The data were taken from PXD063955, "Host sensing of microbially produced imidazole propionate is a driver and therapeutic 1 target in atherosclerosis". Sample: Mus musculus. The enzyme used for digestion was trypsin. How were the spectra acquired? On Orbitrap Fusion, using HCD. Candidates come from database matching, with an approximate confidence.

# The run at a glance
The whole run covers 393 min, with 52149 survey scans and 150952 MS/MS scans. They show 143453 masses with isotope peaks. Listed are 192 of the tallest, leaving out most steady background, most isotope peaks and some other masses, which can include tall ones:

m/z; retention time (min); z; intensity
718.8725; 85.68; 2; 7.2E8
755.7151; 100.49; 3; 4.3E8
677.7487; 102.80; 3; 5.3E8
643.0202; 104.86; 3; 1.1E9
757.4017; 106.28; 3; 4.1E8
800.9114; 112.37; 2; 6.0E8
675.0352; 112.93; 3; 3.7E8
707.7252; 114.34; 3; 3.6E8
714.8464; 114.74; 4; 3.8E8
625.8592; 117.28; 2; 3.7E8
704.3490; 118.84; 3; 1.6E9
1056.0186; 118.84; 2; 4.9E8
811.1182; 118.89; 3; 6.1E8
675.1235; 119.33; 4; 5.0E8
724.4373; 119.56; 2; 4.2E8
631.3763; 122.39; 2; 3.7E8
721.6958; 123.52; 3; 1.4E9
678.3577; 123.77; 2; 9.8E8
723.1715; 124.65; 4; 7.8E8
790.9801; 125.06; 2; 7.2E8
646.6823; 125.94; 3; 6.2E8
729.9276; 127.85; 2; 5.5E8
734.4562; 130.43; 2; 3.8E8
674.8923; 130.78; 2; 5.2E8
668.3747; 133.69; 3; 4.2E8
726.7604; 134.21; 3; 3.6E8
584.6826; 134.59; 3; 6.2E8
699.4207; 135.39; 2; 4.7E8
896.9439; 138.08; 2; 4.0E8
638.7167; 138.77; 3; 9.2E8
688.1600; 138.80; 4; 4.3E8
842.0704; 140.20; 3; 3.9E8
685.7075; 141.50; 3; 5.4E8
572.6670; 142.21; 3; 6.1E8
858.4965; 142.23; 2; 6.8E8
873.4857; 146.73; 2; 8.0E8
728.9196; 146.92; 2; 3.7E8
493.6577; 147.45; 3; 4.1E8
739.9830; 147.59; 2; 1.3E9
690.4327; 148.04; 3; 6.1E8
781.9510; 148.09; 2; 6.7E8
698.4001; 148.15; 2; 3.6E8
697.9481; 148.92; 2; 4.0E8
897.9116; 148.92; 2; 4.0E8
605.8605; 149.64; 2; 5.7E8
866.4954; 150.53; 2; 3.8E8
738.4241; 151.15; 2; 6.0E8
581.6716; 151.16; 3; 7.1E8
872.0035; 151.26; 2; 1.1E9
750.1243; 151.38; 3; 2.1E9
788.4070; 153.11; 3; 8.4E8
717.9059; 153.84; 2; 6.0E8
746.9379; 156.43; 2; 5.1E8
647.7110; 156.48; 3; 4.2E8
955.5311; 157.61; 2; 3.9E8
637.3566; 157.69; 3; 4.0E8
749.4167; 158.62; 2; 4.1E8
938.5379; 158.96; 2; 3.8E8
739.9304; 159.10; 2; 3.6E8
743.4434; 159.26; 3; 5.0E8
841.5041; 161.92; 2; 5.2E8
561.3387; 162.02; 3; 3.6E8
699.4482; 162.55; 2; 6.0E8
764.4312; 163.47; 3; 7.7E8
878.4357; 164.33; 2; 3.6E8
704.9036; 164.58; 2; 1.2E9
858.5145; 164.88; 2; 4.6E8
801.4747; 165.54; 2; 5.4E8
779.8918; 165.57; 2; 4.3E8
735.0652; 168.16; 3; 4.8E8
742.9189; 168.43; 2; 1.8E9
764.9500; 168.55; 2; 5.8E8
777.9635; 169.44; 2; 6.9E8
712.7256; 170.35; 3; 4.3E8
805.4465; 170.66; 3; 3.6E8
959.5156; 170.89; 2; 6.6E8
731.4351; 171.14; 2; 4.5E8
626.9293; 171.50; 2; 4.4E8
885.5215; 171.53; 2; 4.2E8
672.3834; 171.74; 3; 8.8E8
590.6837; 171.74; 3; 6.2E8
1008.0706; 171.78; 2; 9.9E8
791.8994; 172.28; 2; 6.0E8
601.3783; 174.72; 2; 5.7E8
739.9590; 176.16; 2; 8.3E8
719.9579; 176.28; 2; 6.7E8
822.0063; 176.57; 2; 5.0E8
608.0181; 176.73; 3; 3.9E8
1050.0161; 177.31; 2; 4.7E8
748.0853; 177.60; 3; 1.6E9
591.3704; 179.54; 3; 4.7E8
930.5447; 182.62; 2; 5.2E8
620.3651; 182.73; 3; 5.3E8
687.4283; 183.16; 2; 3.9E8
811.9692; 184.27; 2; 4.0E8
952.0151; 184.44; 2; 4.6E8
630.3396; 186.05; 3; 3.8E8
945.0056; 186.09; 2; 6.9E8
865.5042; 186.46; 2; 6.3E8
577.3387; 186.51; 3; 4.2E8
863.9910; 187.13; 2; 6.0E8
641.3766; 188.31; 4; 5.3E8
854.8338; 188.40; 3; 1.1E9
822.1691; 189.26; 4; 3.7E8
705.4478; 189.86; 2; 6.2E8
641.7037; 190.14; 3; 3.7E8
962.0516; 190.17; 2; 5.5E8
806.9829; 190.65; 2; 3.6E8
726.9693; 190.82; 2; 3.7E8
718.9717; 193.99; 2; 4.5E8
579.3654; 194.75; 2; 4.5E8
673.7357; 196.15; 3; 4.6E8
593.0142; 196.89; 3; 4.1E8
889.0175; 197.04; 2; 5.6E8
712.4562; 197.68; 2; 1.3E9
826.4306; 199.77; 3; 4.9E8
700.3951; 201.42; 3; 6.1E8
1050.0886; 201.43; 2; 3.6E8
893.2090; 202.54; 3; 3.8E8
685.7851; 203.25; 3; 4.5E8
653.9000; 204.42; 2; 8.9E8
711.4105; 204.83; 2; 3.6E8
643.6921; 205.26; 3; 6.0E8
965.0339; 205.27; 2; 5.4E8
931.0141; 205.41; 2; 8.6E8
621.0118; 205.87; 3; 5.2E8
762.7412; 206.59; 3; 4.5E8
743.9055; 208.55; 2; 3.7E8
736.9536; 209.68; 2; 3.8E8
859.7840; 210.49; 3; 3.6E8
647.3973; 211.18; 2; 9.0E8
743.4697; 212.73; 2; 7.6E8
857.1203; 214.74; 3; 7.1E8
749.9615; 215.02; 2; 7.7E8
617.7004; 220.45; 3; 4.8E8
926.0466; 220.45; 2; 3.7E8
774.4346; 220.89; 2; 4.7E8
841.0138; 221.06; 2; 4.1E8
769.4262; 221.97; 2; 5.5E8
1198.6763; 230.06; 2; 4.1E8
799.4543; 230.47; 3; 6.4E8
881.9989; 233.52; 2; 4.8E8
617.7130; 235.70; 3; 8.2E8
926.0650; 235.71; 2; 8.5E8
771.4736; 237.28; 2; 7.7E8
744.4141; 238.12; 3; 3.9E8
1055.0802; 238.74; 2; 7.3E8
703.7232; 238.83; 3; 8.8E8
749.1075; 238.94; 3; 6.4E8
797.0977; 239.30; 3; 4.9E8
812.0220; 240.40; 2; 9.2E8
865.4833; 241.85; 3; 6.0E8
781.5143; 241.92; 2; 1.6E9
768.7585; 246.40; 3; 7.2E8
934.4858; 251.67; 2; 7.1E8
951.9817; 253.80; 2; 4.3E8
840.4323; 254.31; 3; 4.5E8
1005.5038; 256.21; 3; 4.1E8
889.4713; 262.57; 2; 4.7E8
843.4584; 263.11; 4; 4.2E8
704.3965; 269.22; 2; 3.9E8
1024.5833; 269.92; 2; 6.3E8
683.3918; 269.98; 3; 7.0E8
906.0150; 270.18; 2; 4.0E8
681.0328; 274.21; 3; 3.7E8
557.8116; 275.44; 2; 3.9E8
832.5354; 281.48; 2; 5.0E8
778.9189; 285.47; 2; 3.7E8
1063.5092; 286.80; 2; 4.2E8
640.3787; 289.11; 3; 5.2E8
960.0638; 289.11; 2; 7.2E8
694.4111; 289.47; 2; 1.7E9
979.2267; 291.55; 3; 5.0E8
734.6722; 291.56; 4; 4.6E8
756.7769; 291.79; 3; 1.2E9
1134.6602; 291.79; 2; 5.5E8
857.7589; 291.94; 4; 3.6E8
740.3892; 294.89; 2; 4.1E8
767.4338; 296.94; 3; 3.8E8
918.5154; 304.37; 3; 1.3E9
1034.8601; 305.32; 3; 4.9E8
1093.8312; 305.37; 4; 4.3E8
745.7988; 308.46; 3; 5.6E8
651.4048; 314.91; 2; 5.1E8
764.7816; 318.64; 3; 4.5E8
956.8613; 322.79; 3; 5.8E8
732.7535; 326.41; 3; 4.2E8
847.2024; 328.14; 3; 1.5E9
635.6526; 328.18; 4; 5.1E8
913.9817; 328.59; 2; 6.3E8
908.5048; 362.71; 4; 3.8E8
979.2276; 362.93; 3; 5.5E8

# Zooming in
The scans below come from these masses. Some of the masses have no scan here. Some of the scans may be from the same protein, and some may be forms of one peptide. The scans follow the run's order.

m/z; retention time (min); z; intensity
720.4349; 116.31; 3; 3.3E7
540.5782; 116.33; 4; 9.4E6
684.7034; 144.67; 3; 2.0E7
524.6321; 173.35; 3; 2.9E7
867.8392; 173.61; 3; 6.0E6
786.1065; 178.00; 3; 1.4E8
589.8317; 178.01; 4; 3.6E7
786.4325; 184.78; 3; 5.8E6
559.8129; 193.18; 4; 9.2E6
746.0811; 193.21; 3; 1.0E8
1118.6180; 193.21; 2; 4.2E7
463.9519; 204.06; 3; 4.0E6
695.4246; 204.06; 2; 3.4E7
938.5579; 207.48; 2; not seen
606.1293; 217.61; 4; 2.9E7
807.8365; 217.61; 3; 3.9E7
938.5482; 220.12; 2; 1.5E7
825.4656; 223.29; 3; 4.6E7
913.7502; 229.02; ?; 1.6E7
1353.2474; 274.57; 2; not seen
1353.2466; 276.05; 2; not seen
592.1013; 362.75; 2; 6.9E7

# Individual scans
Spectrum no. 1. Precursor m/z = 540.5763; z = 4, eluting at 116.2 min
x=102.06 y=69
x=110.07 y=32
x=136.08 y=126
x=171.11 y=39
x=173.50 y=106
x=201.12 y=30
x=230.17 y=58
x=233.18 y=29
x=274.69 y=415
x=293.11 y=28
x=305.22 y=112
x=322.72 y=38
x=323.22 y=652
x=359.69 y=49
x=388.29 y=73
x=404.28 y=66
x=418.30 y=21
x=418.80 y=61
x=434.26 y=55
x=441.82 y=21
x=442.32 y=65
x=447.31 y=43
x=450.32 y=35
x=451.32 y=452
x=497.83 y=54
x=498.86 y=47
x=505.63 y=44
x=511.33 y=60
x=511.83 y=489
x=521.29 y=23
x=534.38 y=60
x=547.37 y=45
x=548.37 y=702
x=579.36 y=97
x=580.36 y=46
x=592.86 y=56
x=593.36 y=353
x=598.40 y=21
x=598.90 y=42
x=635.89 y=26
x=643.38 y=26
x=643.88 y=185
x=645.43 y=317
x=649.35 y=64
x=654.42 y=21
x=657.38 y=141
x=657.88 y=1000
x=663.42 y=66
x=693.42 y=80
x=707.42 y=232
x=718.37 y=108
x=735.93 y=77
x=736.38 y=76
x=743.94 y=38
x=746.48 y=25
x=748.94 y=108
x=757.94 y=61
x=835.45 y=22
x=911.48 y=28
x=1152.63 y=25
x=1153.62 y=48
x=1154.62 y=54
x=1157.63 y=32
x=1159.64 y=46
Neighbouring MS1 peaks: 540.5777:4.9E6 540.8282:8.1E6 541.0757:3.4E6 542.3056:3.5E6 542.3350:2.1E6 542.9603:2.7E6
Match: (+304.21)-VK(+304.21)GEYEVTPPK(+304.21) 0.99
Source protein: AHNAK nucleoprotein (Ahnak, E9Q616)
What each peak is:
b6²⁺	657.88
y2	548.37
y3²⁺	323.22
b4²⁺	511.83
y1	451.32
y2²⁺	274.69
b5²⁺	593.36
y3	645.43
b7²⁺	707.42
imm(Y)	136.08
intact tag	305.22
b8-H2O²⁺	748.94
imm(E)	102.06
b1	404.28
b8²⁺	757.94
b2²⁺	418.80
b3²⁺	447.31
VT internal	201.12
EY internal	293.11
y4	746.48

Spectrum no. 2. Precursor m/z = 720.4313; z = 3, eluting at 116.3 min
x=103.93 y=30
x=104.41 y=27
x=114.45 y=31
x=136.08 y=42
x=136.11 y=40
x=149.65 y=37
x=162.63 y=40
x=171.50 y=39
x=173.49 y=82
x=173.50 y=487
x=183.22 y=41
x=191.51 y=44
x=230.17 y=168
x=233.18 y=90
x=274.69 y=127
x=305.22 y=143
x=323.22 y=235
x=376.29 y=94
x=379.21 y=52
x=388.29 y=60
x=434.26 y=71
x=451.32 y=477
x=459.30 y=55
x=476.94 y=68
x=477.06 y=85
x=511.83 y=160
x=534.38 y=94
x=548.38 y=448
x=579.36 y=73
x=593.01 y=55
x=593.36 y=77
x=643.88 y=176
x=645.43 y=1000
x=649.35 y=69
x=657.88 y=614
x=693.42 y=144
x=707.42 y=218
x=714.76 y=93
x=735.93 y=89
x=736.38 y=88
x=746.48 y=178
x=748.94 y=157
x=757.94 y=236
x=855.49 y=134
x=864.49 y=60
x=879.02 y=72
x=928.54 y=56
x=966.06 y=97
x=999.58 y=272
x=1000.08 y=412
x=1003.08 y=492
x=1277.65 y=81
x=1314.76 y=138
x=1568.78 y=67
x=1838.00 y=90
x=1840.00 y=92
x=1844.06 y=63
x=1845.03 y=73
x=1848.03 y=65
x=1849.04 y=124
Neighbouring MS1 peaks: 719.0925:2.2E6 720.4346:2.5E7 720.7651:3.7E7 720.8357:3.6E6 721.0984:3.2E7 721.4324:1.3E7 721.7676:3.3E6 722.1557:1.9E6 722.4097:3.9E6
Same neutral mass as scan 1, at another charge and at about the same time. Shared peaks include that scan's b7²⁺, b8²⁺, y1, y2, y2²⁺, y3, y3²⁺ and y4.
Match: (+304.21)-VK(+304.21)GEYEVTPPK(+304.21) 0.90
Source protein: AHNAK nucleoprotein (Ahnak, E9Q616)
What each peak is:
y3	645.43
b6²⁺	657.88
y1	451.32
y2	548.38
b8²⁺	757.94
y3²⁺	323.22
b7²⁺	707.42
y4	746.48
b4²⁺	511.83
b8-H2O²⁺	748.94
intact tag	305.22
b6	1314.76
y2²⁺	274.69
a1	376.29
precursor-NH3³⁺	714.76
b5²⁺	593.36
imm(Y)	136.08

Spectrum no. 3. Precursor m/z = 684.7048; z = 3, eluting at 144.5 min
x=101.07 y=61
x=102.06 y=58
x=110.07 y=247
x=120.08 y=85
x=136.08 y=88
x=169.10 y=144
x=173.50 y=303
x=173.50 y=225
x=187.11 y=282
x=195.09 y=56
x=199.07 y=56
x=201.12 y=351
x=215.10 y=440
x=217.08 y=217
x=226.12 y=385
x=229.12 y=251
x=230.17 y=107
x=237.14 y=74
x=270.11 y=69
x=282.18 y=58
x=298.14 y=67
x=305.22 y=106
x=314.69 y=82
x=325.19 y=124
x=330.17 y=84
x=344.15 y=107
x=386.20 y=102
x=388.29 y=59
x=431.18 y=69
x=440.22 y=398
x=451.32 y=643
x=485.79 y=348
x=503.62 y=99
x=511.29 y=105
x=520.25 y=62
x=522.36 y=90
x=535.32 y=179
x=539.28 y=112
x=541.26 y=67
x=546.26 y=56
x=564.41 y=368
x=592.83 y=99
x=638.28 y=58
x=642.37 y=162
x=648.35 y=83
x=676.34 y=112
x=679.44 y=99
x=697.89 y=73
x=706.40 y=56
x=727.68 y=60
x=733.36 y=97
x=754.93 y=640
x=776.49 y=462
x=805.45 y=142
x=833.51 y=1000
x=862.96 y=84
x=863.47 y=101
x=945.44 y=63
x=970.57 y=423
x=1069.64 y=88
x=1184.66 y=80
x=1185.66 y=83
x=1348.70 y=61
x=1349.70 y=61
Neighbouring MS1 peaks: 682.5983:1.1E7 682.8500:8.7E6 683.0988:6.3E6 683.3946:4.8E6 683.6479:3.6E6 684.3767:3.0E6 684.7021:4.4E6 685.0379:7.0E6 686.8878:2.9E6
Match: VDIDTPQVDVHGPDLK(+304.21) 0.99
Source protein: AHNAK nucleoprotein (Ahnak, E9Q616)
What each peak is:
y5	833.51
y1	451.32
y11²⁺	754.93
y4	776.49
b2	215.10
y6	970.57
PQVD internal	440.22
PQ internal	226.12
y2	564.41
DI-CO internal	201.12
y6²⁺	485.79
a2	187.11
DI internal	229.12
imm(H)	110.07
DT internal	217.08
y7²⁺	535.32
y9²⁺	642.37
y12²⁺	805.45
PQV internal	325.19
PQVDV internal	539.28
PQVDVH internal	676.34
DID internal	344.15
intact tag	305.22
y13²⁺ isotope	863.47
y3	679.44
y8²⁺	592.83
y7	1069.64
IDT internal	330.17
y13²⁺	862.96
y8 isotope	1185.66
y8	1184.66
VH internal	237.14
y10-NH3²⁺	697.89
GPD internal	270.11
imm(Q)	101.07
y10²⁺	706.40
DT-H2O internal	199.07
HG internal	195.09

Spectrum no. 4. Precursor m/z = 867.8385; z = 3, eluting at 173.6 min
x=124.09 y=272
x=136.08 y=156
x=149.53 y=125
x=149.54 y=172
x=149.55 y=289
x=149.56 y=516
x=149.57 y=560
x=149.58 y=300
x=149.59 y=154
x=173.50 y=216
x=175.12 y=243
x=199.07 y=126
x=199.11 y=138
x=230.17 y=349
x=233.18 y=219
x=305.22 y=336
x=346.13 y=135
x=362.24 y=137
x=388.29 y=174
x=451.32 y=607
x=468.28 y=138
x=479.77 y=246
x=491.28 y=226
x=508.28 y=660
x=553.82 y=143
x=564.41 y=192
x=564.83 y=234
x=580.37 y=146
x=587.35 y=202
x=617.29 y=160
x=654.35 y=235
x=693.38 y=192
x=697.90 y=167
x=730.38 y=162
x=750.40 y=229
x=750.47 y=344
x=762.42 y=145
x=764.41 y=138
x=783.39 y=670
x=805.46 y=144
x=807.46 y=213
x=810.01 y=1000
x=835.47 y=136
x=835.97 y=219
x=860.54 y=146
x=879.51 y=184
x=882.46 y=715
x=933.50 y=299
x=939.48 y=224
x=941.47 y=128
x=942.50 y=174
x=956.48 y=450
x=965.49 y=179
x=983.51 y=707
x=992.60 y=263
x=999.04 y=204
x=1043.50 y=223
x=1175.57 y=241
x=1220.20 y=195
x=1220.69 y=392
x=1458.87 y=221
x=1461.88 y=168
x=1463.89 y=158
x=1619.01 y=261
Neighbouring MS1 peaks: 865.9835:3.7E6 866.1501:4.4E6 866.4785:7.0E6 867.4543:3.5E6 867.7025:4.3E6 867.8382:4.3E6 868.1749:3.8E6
Match: (+304.21)-GEYEVTPPK(+304.21)LEGELK(+304.21) 0.99
Source protein: AHNAK nucleoprotein (Ahnak, E9Q616)
What each peak is:
y9²⁺	810.01
b5	882.46
b6	983.51
b4	783.39
y1	451.32
y4	750.47
intact tag	305.22
y6	992.60
y9	1619.01
b3	654.35
b2	491.28
y2	564.41
y5	879.51
b6-H2O	965.49
imm(Y)	136.08
y10²⁺	860.54
b9²⁺	805.46
b1	362.24
Probable co-eluting peptide: (+304.21)-TSEAGPDK(+304.21)ETASTLVQEASPELSPEER [z=4] - y1 175.12, y5 617.29, b4 693.38, y6 730.38, b5 750.40, y8 956.48, y9 1043.50

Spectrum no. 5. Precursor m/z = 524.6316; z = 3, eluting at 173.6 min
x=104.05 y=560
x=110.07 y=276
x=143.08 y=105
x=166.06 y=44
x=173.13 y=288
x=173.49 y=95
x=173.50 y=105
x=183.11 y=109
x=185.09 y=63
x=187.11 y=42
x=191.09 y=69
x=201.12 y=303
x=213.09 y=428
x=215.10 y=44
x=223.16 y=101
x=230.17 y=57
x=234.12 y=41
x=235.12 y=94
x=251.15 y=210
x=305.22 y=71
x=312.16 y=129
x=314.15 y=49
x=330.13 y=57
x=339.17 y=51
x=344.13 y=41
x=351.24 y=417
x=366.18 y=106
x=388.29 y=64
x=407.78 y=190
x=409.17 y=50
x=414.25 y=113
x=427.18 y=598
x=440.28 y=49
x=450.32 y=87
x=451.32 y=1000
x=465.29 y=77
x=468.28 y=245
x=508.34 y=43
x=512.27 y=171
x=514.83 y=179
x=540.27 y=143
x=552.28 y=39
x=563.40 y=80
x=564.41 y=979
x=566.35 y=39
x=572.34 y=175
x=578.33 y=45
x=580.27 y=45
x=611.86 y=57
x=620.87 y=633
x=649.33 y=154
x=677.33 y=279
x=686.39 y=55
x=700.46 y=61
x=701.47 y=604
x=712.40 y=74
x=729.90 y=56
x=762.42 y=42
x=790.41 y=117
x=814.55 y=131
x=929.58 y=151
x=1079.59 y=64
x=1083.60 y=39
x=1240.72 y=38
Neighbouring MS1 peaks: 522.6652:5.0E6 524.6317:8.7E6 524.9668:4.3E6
Match: ISMPDVDLHIK(+304.21) 0.50; or ISMPDVDLHLK(+304.21) 0.50
Source protein: AHNAK nucleoprotein (Ahnak, E9Q616)
What each peak is (top candidate):
y1	451.32
y2	564.41
y8²⁺	620.87
y3	701.47
PDVD internal	427.18
imm(M)	104.05
PD internal	213.09
y3²⁺	351.24
b2	201.12
a2	173.13
PDVDLH internal	677.33
imm(H)	110.07
LH internal	251.15
y4²⁺	407.78
y6²⁺	514.83
y7²⁺	572.34
y5	929.58
PDVDL internal	540.27
y4	814.55
PDV internal	312.16
y8³⁺	414.25
b2-H2O	183.11
DLH internal	366.18
LH-CO internal	223.16
y5²⁺	465.29
intact tag	305.22
PD-CO internal	185.09
y8-H2O²⁺	611.86
DVD internal	330.13
y10²⁺	729.90
y9²⁺	686.39
b3-H2O	314.15
DV internal	215.10
DV-CO internal	187.11
MPD internal	344.13
b10-H2O²⁺	552.28
y8	1240.72

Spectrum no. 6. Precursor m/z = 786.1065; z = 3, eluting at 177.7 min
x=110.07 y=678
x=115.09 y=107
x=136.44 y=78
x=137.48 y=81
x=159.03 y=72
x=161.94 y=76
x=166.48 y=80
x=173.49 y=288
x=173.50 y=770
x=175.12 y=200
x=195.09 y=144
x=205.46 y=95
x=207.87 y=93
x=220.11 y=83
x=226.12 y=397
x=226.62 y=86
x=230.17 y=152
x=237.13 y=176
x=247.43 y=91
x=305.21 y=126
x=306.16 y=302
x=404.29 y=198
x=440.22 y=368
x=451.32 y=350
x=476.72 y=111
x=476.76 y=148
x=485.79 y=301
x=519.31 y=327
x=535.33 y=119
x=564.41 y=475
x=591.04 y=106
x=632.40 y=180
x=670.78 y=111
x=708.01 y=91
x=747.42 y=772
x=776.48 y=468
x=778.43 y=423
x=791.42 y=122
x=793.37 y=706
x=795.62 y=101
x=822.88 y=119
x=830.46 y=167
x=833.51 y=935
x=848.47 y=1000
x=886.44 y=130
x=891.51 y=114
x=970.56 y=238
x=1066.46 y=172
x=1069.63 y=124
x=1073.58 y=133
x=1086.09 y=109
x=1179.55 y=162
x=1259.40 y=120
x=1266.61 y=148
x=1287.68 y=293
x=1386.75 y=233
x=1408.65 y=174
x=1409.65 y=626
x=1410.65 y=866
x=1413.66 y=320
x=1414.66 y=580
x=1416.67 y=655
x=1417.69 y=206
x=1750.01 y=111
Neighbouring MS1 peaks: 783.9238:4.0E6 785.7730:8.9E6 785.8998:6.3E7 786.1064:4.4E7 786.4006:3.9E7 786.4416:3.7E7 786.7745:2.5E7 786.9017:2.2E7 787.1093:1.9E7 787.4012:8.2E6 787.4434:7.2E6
Against scan 3, this peptide measures about 304.21 Da heavier. The peaks in common include that scan's y1, y2, y4, y5, y6, y6²⁺, y7 and y7²⁺. Moved by the same mass: that scan's b2 to 519.31.
Match: (+304.21)-VDIDTPQVDVHGPDLK(+304.21) 0.99
Source protein: AHNAK nucleoprotein (Ahnak, E9Q616)
What each peak is:
b5	848.47
y5	833.51
b4	747.42
imm(H)	110.07
y2	564.41
y4	776.48
PQ internal	226.12
PQVD internal	440.22
y1	451.32
b2	519.31
y6²⁺	485.79
b9	1287.68
y6	970.56
b10	1386.75
b1	404.29
b3	632.40
VH internal	237.13
b5-H2O	830.46
HG internal	195.09
b7	1073.58
intact tag	305.21
y7	1069.63
y7²⁺	535.33
Probable co-eluting peptide: (+304.21)-SLGTDLMNEMR [z=2] - y1 175.12, y2 306.16, b5 778.43, y6 793.37, b6 891.51, y9 1066.46, y10 1179.55

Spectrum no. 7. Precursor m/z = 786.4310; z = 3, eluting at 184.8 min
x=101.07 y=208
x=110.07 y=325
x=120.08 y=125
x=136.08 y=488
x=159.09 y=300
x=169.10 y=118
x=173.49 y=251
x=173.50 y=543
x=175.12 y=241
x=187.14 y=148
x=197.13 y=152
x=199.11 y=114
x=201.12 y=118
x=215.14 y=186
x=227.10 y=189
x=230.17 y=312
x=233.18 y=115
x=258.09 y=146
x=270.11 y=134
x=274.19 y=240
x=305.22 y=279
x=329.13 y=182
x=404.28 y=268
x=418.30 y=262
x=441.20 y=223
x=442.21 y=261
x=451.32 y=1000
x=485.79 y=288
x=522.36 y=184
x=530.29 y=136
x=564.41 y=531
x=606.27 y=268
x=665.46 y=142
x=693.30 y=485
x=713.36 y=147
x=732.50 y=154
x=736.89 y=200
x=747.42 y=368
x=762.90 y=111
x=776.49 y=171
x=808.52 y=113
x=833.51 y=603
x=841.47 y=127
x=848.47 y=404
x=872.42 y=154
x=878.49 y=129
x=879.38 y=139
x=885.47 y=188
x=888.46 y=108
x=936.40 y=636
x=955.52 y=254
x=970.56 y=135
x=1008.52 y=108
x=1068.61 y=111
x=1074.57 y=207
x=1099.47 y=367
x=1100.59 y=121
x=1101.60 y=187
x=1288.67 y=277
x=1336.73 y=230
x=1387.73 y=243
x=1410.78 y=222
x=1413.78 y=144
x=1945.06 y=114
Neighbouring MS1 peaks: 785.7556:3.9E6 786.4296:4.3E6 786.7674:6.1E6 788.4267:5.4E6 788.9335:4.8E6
Compared with scan 6, this peptide measures about 0.97 Da heavier. Recurring here: that scan's b4, b5, y1, y2, y4, y5, y6 and y6²⁺. Moved by the same mass: that scan's b7 to 1074.57, b9 to 1288.67, b10 to 1387.73.
Match: (+304.21)-VDIDTPQ(+0.98)VDVHGPDLK(+304.21) 0.98
Source protein: AHNAK nucleoprotein (Ahnak, E9Q616)
What each peak is:
y1	451.32
y5	833.51
y2	564.41
b5	848.47
b4	747.42
imm(H)	110.07
y6²⁺	485.79
intact tag	305.22
b9	1288.67
b1	404.28
b10	1387.73
PQ(+0.98)VD internal	441.20
b7	1074.57
y4	776.49
y6	970.56
GPD internal	270.11
b11²⁺	762.90

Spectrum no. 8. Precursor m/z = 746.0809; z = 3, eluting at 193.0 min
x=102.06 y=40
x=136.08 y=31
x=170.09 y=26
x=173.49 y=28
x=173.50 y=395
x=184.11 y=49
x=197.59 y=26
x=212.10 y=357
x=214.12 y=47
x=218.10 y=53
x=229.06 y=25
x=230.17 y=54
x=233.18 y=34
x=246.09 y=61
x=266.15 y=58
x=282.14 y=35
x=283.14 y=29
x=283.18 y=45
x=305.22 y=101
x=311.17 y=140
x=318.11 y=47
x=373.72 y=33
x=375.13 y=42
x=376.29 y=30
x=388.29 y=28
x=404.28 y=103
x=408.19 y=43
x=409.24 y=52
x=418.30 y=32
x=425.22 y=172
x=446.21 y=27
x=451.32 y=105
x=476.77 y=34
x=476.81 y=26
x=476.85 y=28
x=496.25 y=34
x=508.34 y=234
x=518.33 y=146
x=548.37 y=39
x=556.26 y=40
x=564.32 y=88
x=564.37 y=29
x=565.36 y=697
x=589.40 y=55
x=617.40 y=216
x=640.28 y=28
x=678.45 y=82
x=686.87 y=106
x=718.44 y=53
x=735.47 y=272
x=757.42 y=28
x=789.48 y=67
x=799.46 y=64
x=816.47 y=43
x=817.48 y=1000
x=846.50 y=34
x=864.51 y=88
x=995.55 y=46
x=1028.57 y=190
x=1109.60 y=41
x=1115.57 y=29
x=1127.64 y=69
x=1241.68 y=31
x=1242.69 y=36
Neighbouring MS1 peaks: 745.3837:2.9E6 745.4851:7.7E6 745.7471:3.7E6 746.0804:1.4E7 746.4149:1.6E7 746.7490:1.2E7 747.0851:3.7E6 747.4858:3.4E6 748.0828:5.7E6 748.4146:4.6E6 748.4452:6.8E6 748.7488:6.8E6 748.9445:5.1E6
Match: (+304.21)-VNVEAPNVNMEGLGGK(+304.21) 0.99
Source protein: AHNAK nucleoprotein (Ahnak, E9Q616)
What each peak is:
b5	817.48
y3	565.36
PN internal	212.10
y5	735.47
y2	508.34
b3	617.40
b7	1028.57
PNVN internal	425.22
b2	518.33
PNV internal	311.17
y1	451.32
b1	404.28
intact tag	305.22
y6	864.51
y4	678.45
b8	1127.64
a5	789.48
b5-H2O	799.46
NM internal	246.09
a3	589.40
NM-CO internal	218.10
y5-NH3	718.44
PN-CO internal	184.11
MEG internal	318.11
NV internal	214.12
y7	995.55
NME internal	375.13
y8	1109.60
PNVNM internal	556.26
imm(E)	102.06
b9 isotope	1242.69
y6-H2O	846.50
b9	1241.68
a1	376.29
APN internal	283.14

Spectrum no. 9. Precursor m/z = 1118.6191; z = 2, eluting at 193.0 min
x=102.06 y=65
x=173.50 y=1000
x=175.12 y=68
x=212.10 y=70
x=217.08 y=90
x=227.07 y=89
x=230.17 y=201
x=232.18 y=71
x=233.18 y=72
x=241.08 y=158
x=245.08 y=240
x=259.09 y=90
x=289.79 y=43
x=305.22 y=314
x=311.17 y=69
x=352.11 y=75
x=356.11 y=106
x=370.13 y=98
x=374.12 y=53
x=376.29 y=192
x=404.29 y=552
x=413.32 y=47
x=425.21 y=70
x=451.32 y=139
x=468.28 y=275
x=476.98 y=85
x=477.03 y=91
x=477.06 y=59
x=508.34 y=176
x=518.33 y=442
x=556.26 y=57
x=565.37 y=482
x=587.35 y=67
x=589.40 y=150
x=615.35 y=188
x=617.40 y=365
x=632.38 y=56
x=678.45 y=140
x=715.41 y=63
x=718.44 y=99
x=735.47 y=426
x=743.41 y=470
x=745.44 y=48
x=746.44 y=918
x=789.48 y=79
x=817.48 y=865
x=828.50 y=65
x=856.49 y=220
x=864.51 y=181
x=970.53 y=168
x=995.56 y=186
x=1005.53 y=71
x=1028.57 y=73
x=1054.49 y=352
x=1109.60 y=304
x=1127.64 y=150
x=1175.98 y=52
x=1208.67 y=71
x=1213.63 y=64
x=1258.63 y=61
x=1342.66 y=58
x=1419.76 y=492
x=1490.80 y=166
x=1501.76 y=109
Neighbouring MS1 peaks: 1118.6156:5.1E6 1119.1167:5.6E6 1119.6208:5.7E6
Same neutral mass as scan 8, at another charge and at about the same time. Shared peaks include that scan's y1, y2, y3, y4, y5, y6, y7 and y8.
Match: (+304.21)-VNVEAPNVNMEGLGGK(+304.21) 0.99
Source protein: AHNAK nucleoprotein (Ahnak, E9Q616)
What each peak is:
b4	746.44
b5	817.48
b1	404.29
y11	1419.76
y3	565.37
b2	518.33
y5	735.47
b3	617.40
intact tag	305.22
y8	1109.60
a1	376.29
y7	995.56
y6	864.51
y2	508.34
y12	1490.80
a3	589.40
b8	1127.64
y4	678.45
y1	451.32
b11	1501.76
y5-NH3	718.44
a5	789.48
b7	1028.57
y9	1208.67
PN internal	212.10
PNVN internal	425.21
PNV internal	311.17
imm(E)	102.06

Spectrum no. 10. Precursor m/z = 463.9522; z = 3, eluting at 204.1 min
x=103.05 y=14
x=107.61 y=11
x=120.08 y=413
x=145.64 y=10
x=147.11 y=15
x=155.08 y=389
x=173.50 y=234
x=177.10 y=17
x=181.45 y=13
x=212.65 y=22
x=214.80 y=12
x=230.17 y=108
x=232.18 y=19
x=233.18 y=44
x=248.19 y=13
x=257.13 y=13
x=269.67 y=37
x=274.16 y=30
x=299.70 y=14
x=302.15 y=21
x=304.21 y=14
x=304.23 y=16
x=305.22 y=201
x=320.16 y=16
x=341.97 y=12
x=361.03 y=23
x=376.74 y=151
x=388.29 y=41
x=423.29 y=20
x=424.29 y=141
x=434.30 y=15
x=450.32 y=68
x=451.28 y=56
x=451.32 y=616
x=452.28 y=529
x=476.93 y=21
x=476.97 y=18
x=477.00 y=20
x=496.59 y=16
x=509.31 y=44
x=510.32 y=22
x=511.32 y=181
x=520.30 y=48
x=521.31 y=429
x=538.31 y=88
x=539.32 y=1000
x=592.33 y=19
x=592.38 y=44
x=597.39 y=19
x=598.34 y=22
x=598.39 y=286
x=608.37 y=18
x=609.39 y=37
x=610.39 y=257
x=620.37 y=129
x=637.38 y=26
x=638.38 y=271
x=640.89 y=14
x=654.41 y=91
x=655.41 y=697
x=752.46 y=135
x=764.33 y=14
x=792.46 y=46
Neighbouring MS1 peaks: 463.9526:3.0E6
Match: (+304.21)-FSVPGFK(+304.21) 0.99
Source protein: AHNAK nucleoprotein (Ahnak, E9Q616)
What each peak is:
b2	539.32
y3	655.41
y1	451.32
b1	452.28
b2-H2O	521.31
imm(F)	120.08
PG internal	155.08
y2	598.39
b3	638.38
a3	610.39
intact tag	305.22
a2	511.32
y4²⁺	376.74
a1	424.29
y4	752.46
b3-H2O	620.37
b5	792.46
PGF internal	302.15
y1-NH3	434.30
y2²⁺	299.70

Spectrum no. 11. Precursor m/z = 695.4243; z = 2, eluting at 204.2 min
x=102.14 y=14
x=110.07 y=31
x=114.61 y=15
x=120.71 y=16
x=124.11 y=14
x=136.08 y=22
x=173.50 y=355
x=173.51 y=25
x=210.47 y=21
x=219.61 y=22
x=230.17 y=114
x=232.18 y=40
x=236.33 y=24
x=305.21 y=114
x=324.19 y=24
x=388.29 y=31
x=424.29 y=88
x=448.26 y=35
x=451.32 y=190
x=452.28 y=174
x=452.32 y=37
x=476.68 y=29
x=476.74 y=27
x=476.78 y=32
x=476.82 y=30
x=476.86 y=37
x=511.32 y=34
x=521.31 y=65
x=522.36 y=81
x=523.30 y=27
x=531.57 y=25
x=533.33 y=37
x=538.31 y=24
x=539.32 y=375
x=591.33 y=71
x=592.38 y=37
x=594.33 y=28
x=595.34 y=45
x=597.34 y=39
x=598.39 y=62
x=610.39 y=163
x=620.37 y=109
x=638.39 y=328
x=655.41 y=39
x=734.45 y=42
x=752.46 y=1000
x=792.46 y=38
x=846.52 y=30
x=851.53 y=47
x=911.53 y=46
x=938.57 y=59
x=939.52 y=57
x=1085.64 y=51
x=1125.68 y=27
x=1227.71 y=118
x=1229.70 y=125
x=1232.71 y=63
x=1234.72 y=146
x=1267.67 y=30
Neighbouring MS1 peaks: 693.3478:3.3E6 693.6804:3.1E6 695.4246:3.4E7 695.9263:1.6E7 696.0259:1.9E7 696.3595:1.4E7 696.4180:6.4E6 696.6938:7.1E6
Same neutral mass as scan 10, in a different charge state and at about the same time. Recurring here: that scan's b1, b2, b3, b5, y1, y2, y3 and y4.
Match: (+304.21)-FSVPGFK(+304.21) 0.99
Source protein: AHNAK nucleoprotein (Ahnak, E9Q616)
What each peak is:
y4	752.46
b2	539.32
b3	638.39
y1	451.32
b1	452.28
a3	610.39
intact tag	305.21
b3-H2O	620.37
a1	424.29
b2-H2O	521.31
y2	598.39
y6	938.57
b6	939.52
y5	851.53
a6	911.53
y4-H2O	734.45
y3	655.41
b5	792.46
a2	511.32

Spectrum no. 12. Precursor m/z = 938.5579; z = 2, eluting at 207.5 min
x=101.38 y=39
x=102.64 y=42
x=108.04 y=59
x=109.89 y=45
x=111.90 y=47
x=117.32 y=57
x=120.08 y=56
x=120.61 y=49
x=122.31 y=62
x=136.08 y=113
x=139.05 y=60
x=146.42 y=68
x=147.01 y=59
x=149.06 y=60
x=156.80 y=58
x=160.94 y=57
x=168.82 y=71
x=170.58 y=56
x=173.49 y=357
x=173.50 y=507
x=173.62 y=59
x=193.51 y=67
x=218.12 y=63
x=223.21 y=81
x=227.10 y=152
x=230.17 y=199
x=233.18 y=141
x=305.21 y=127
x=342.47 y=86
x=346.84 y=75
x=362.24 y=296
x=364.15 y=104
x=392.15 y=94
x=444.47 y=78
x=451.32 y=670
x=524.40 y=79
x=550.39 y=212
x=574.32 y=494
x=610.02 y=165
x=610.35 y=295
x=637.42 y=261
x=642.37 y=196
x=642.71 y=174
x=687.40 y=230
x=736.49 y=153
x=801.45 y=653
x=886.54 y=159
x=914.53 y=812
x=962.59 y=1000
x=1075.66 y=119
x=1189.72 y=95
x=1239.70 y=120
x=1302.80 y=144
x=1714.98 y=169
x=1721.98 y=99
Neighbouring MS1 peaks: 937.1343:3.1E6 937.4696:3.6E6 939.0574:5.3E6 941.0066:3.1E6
Match: (+304.21)-GPDINLPEVSVK(+304.21) 0.99
Source protein: AHNAK nucleoprotein (Ahnak, E9Q616)
What each peak is:
y6	962.59
b6	914.53
y1	451.32
b5	801.45
b3	574.32
b1	362.24
y3	637.42
b4	687.40
y2	550.39
a6	886.54
y4	736.49
PE internal	227.10
y9	1302.80
intact tag	305.21
b9	1239.70
y8	1189.72

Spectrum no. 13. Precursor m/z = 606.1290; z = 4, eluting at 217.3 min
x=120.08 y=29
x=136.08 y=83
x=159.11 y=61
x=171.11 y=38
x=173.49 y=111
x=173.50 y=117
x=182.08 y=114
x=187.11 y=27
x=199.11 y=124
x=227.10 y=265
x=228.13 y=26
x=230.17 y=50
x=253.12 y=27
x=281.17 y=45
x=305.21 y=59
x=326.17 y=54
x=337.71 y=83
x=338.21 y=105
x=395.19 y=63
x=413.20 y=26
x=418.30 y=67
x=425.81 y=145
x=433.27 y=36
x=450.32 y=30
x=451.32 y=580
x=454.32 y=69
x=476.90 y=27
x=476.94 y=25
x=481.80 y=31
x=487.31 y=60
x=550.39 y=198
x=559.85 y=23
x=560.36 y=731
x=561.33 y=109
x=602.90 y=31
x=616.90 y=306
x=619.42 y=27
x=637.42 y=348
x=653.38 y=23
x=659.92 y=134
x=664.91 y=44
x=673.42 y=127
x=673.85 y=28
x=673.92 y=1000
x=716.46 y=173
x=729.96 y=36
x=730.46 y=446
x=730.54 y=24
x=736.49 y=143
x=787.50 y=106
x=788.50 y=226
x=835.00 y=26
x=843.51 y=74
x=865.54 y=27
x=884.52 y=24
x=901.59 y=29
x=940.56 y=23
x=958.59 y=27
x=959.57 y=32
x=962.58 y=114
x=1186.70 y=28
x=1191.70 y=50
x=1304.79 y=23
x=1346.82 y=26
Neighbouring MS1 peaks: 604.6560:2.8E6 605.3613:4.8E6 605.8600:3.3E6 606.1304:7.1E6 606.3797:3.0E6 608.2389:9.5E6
Against scan 12, the neutral mass is about 545.39 Da heavier. Recurring here: that scan's y1, y2, y3, y4 and y6.
Match: (+304.21)-LK(+304.21)GPDINLPEVSVK(+304.21) 0.99
Source protein: AHNAK nucleoprotein (Ahnak, E9Q616)
What each peak is:
b7²⁺	673.92
b5²⁺	560.36
y1	451.32
b8²⁺	730.46
y3	637.42
b6²⁺	616.90
PE internal	227.10
y2	550.39
b2²⁺	425.81
y4	736.49
PE-CO internal	199.11
y6	962.58
b10²⁺	843.51
b3²⁺	454.32
b1	418.30
VS-CO internal	159.11
intact tag	305.21
PDI internal	326.17
b7-H2O²⁺	664.91
y5²⁺	433.27
y6²⁺	481.80
y5	865.54
VS internal	187.11
y3-H2O	619.42
b10-NH3²⁺	835.00
PEVS internal	413.20
IN internal	228.13

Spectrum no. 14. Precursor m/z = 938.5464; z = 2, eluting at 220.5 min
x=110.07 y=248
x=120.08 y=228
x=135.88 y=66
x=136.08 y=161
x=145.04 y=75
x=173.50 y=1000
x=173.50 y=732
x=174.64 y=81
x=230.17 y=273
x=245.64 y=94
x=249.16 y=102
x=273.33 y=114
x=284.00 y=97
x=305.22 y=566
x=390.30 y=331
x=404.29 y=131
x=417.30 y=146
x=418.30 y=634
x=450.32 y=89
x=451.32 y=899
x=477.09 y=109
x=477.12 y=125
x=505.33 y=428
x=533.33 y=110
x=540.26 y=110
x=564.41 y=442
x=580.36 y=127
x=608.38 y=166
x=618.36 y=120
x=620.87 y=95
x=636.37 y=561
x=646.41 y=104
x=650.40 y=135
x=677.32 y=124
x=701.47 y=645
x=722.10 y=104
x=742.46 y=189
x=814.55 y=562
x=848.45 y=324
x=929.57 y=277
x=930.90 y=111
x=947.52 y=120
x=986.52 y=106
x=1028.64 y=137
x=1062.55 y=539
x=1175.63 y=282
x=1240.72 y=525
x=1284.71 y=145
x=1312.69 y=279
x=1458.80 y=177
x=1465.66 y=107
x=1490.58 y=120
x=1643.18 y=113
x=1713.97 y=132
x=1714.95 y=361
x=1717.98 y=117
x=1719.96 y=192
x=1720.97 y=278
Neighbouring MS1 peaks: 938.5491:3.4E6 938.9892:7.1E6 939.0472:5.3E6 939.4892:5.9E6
Match: (+304.21)-ISMPDVDLHIK(+304.21) 0.50; or (+304.21)-ISMPDVDLHLK(+304.21) 0.50
Source protein: AHNAK nucleoprotein (Ahnak, E9Q616)
What each peak is (top candidate):
y1	451.32
y3	701.47
b1	418.30
intact tag	305.22
y4	814.55
b3	636.37
b7	1062.55
y8	1240.72
y2	564.41
b2	505.33
a1	390.30
b5	848.45
b8	1175.63
b9	1312.69
y5	929.57
imm(H)	110.07
y10	1458.80
a3	608.38
y6	1028.64
PDVDLH internal	677.32
b6	947.52
b3-H2O	618.36
y8²⁺	620.87

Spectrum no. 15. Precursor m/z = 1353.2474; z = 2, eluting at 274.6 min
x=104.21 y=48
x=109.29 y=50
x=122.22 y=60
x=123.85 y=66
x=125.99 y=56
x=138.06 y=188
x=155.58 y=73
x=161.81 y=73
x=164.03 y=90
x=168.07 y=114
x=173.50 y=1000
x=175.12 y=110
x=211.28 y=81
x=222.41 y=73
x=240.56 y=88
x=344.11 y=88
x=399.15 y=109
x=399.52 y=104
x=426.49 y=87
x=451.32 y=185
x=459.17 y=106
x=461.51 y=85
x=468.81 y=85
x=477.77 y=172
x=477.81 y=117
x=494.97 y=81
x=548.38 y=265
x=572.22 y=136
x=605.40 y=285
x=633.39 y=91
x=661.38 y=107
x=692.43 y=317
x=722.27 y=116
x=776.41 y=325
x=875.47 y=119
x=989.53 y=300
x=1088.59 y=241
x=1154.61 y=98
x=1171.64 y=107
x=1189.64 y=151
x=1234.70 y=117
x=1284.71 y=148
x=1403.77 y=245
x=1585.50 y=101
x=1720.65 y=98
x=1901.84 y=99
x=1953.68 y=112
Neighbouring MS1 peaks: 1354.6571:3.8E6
Match: (+304.21)-GEGLDVNVTLPEGDISISGPK(+304.21) 0.99
Source protein: AHNAK nucleoprotein (Ahnak, E9Q616)
What each peak is:
b5	776.41
y4	692.43
b7	989.53
y3	605.40
y2	548.38
y11	1403.77
b8	1088.59
y1	451.32
b9	1189.64
b10-H2O	1284.71
PEGD internal	399.15
b4	661.38
b9-H2O	1171.64
a4	633.39

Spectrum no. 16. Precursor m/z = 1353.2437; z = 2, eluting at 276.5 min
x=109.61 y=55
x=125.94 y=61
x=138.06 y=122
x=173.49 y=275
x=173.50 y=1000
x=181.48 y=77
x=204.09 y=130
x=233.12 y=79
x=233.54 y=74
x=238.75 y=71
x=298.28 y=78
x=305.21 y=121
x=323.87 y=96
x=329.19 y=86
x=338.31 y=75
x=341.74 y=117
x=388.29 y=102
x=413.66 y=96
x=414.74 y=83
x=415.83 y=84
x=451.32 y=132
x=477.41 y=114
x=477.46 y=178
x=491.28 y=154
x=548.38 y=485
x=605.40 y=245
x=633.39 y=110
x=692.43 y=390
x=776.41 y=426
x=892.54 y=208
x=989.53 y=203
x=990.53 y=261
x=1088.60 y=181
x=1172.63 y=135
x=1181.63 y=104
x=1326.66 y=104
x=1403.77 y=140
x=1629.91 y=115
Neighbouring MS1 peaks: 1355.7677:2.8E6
The same precursor as scan 15, but 2 min later. The peaks in common include scan 15's b5, b7, b8, y1, y2, y3, y4 and y11.
Match: (+304.21)-GEGLDVNVTLPEGDISISGPK(+304.21) 0.99
Source protein: AHNAK nucleoprotein (Ahnak, E9Q616)
What each peak is:
y2	548.38
b5	776.41
y4	692.43
y3	605.40
b7	989.53
b8	1088.60
b2	491.28
y11	1403.77
y20²⁺	1172.63
y1	451.32
intact tag	305.21

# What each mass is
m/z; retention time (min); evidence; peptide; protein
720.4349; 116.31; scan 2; (+304.21)-VK(+304.21)GEYEVTPPK(+304.21); Ahnak
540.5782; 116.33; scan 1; (+304.21)-VK(+304.21)GEYEVTPPK(+304.21); Ahnak
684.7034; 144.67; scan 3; VDIDTPQVDVHGPDLK(+304.21); Ahnak
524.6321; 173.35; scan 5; ISMPDVDLHIK(+304.21) (I or L uncertain); Ahnak
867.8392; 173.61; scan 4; (+304.21)-GEYEVTPPK(+304.21)LEGELK(+304.21); Ahnak
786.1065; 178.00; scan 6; (+304.21)-VDIDTPQVDVHGPDLK(+304.21); Ahnak
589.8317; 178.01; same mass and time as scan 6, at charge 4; (+304.21)-VDIDTPQVDVHGPDLK(+304.21); Ahnak
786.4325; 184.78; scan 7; (+304.21)-VDIDTPQ(+0.98)VDVHGPDLK(+304.21); Ahnak
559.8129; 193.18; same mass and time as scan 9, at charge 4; (+304.21)-VNVEAPNVNMEGLGGK(+304.21); Ahnak
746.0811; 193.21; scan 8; (+304.21)-VNVEAPNVNMEGLGGK(+304.21); Ahnak
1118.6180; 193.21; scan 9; (+304.21)-VNVEAPNVNMEGLGGK(+304.21); Ahnak
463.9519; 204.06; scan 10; (+304.21)-FSVPGFK(+304.21); Ahnak
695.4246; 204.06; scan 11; (+304.21)-FSVPGFK(+304.21); Ahnak
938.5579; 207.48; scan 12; (+304.21)-GPDINLPEVSVK(+304.21); Ahnak
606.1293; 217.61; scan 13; (+304.21)-LK(+304.21)GPDINLPEVSVK(+304.21); Ahnak
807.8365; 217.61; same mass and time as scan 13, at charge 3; (+304.21)-LK(+304.21)GPDINLPEVSVK(+304.21); Ahnak
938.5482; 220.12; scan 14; (+304.21)-ISMPDVDLHIK(+304.21) (I or L uncertain); Ahnak
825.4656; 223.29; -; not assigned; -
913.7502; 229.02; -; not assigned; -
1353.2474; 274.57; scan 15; (+304.21)-GEGLDVNVTLPEGDISISGPK(+304.21); Ahnak
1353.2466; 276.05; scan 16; (+304.21)-GEGLDVNVTLPEGDISISGPK(+304.21); Ahnak
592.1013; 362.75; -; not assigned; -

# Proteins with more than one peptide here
- Scans 1, 2, 3, 4, 5, 6, 7, 8, 9, 10, 11, 12, 13, 14, 15 and 16: 9 peptides of AHNAK nucleoprotein (Ahnak, E9Q616). These scans cover residues 644-694, 698-708, 712-728, 732-747 and 756-762 of its 5656 residues.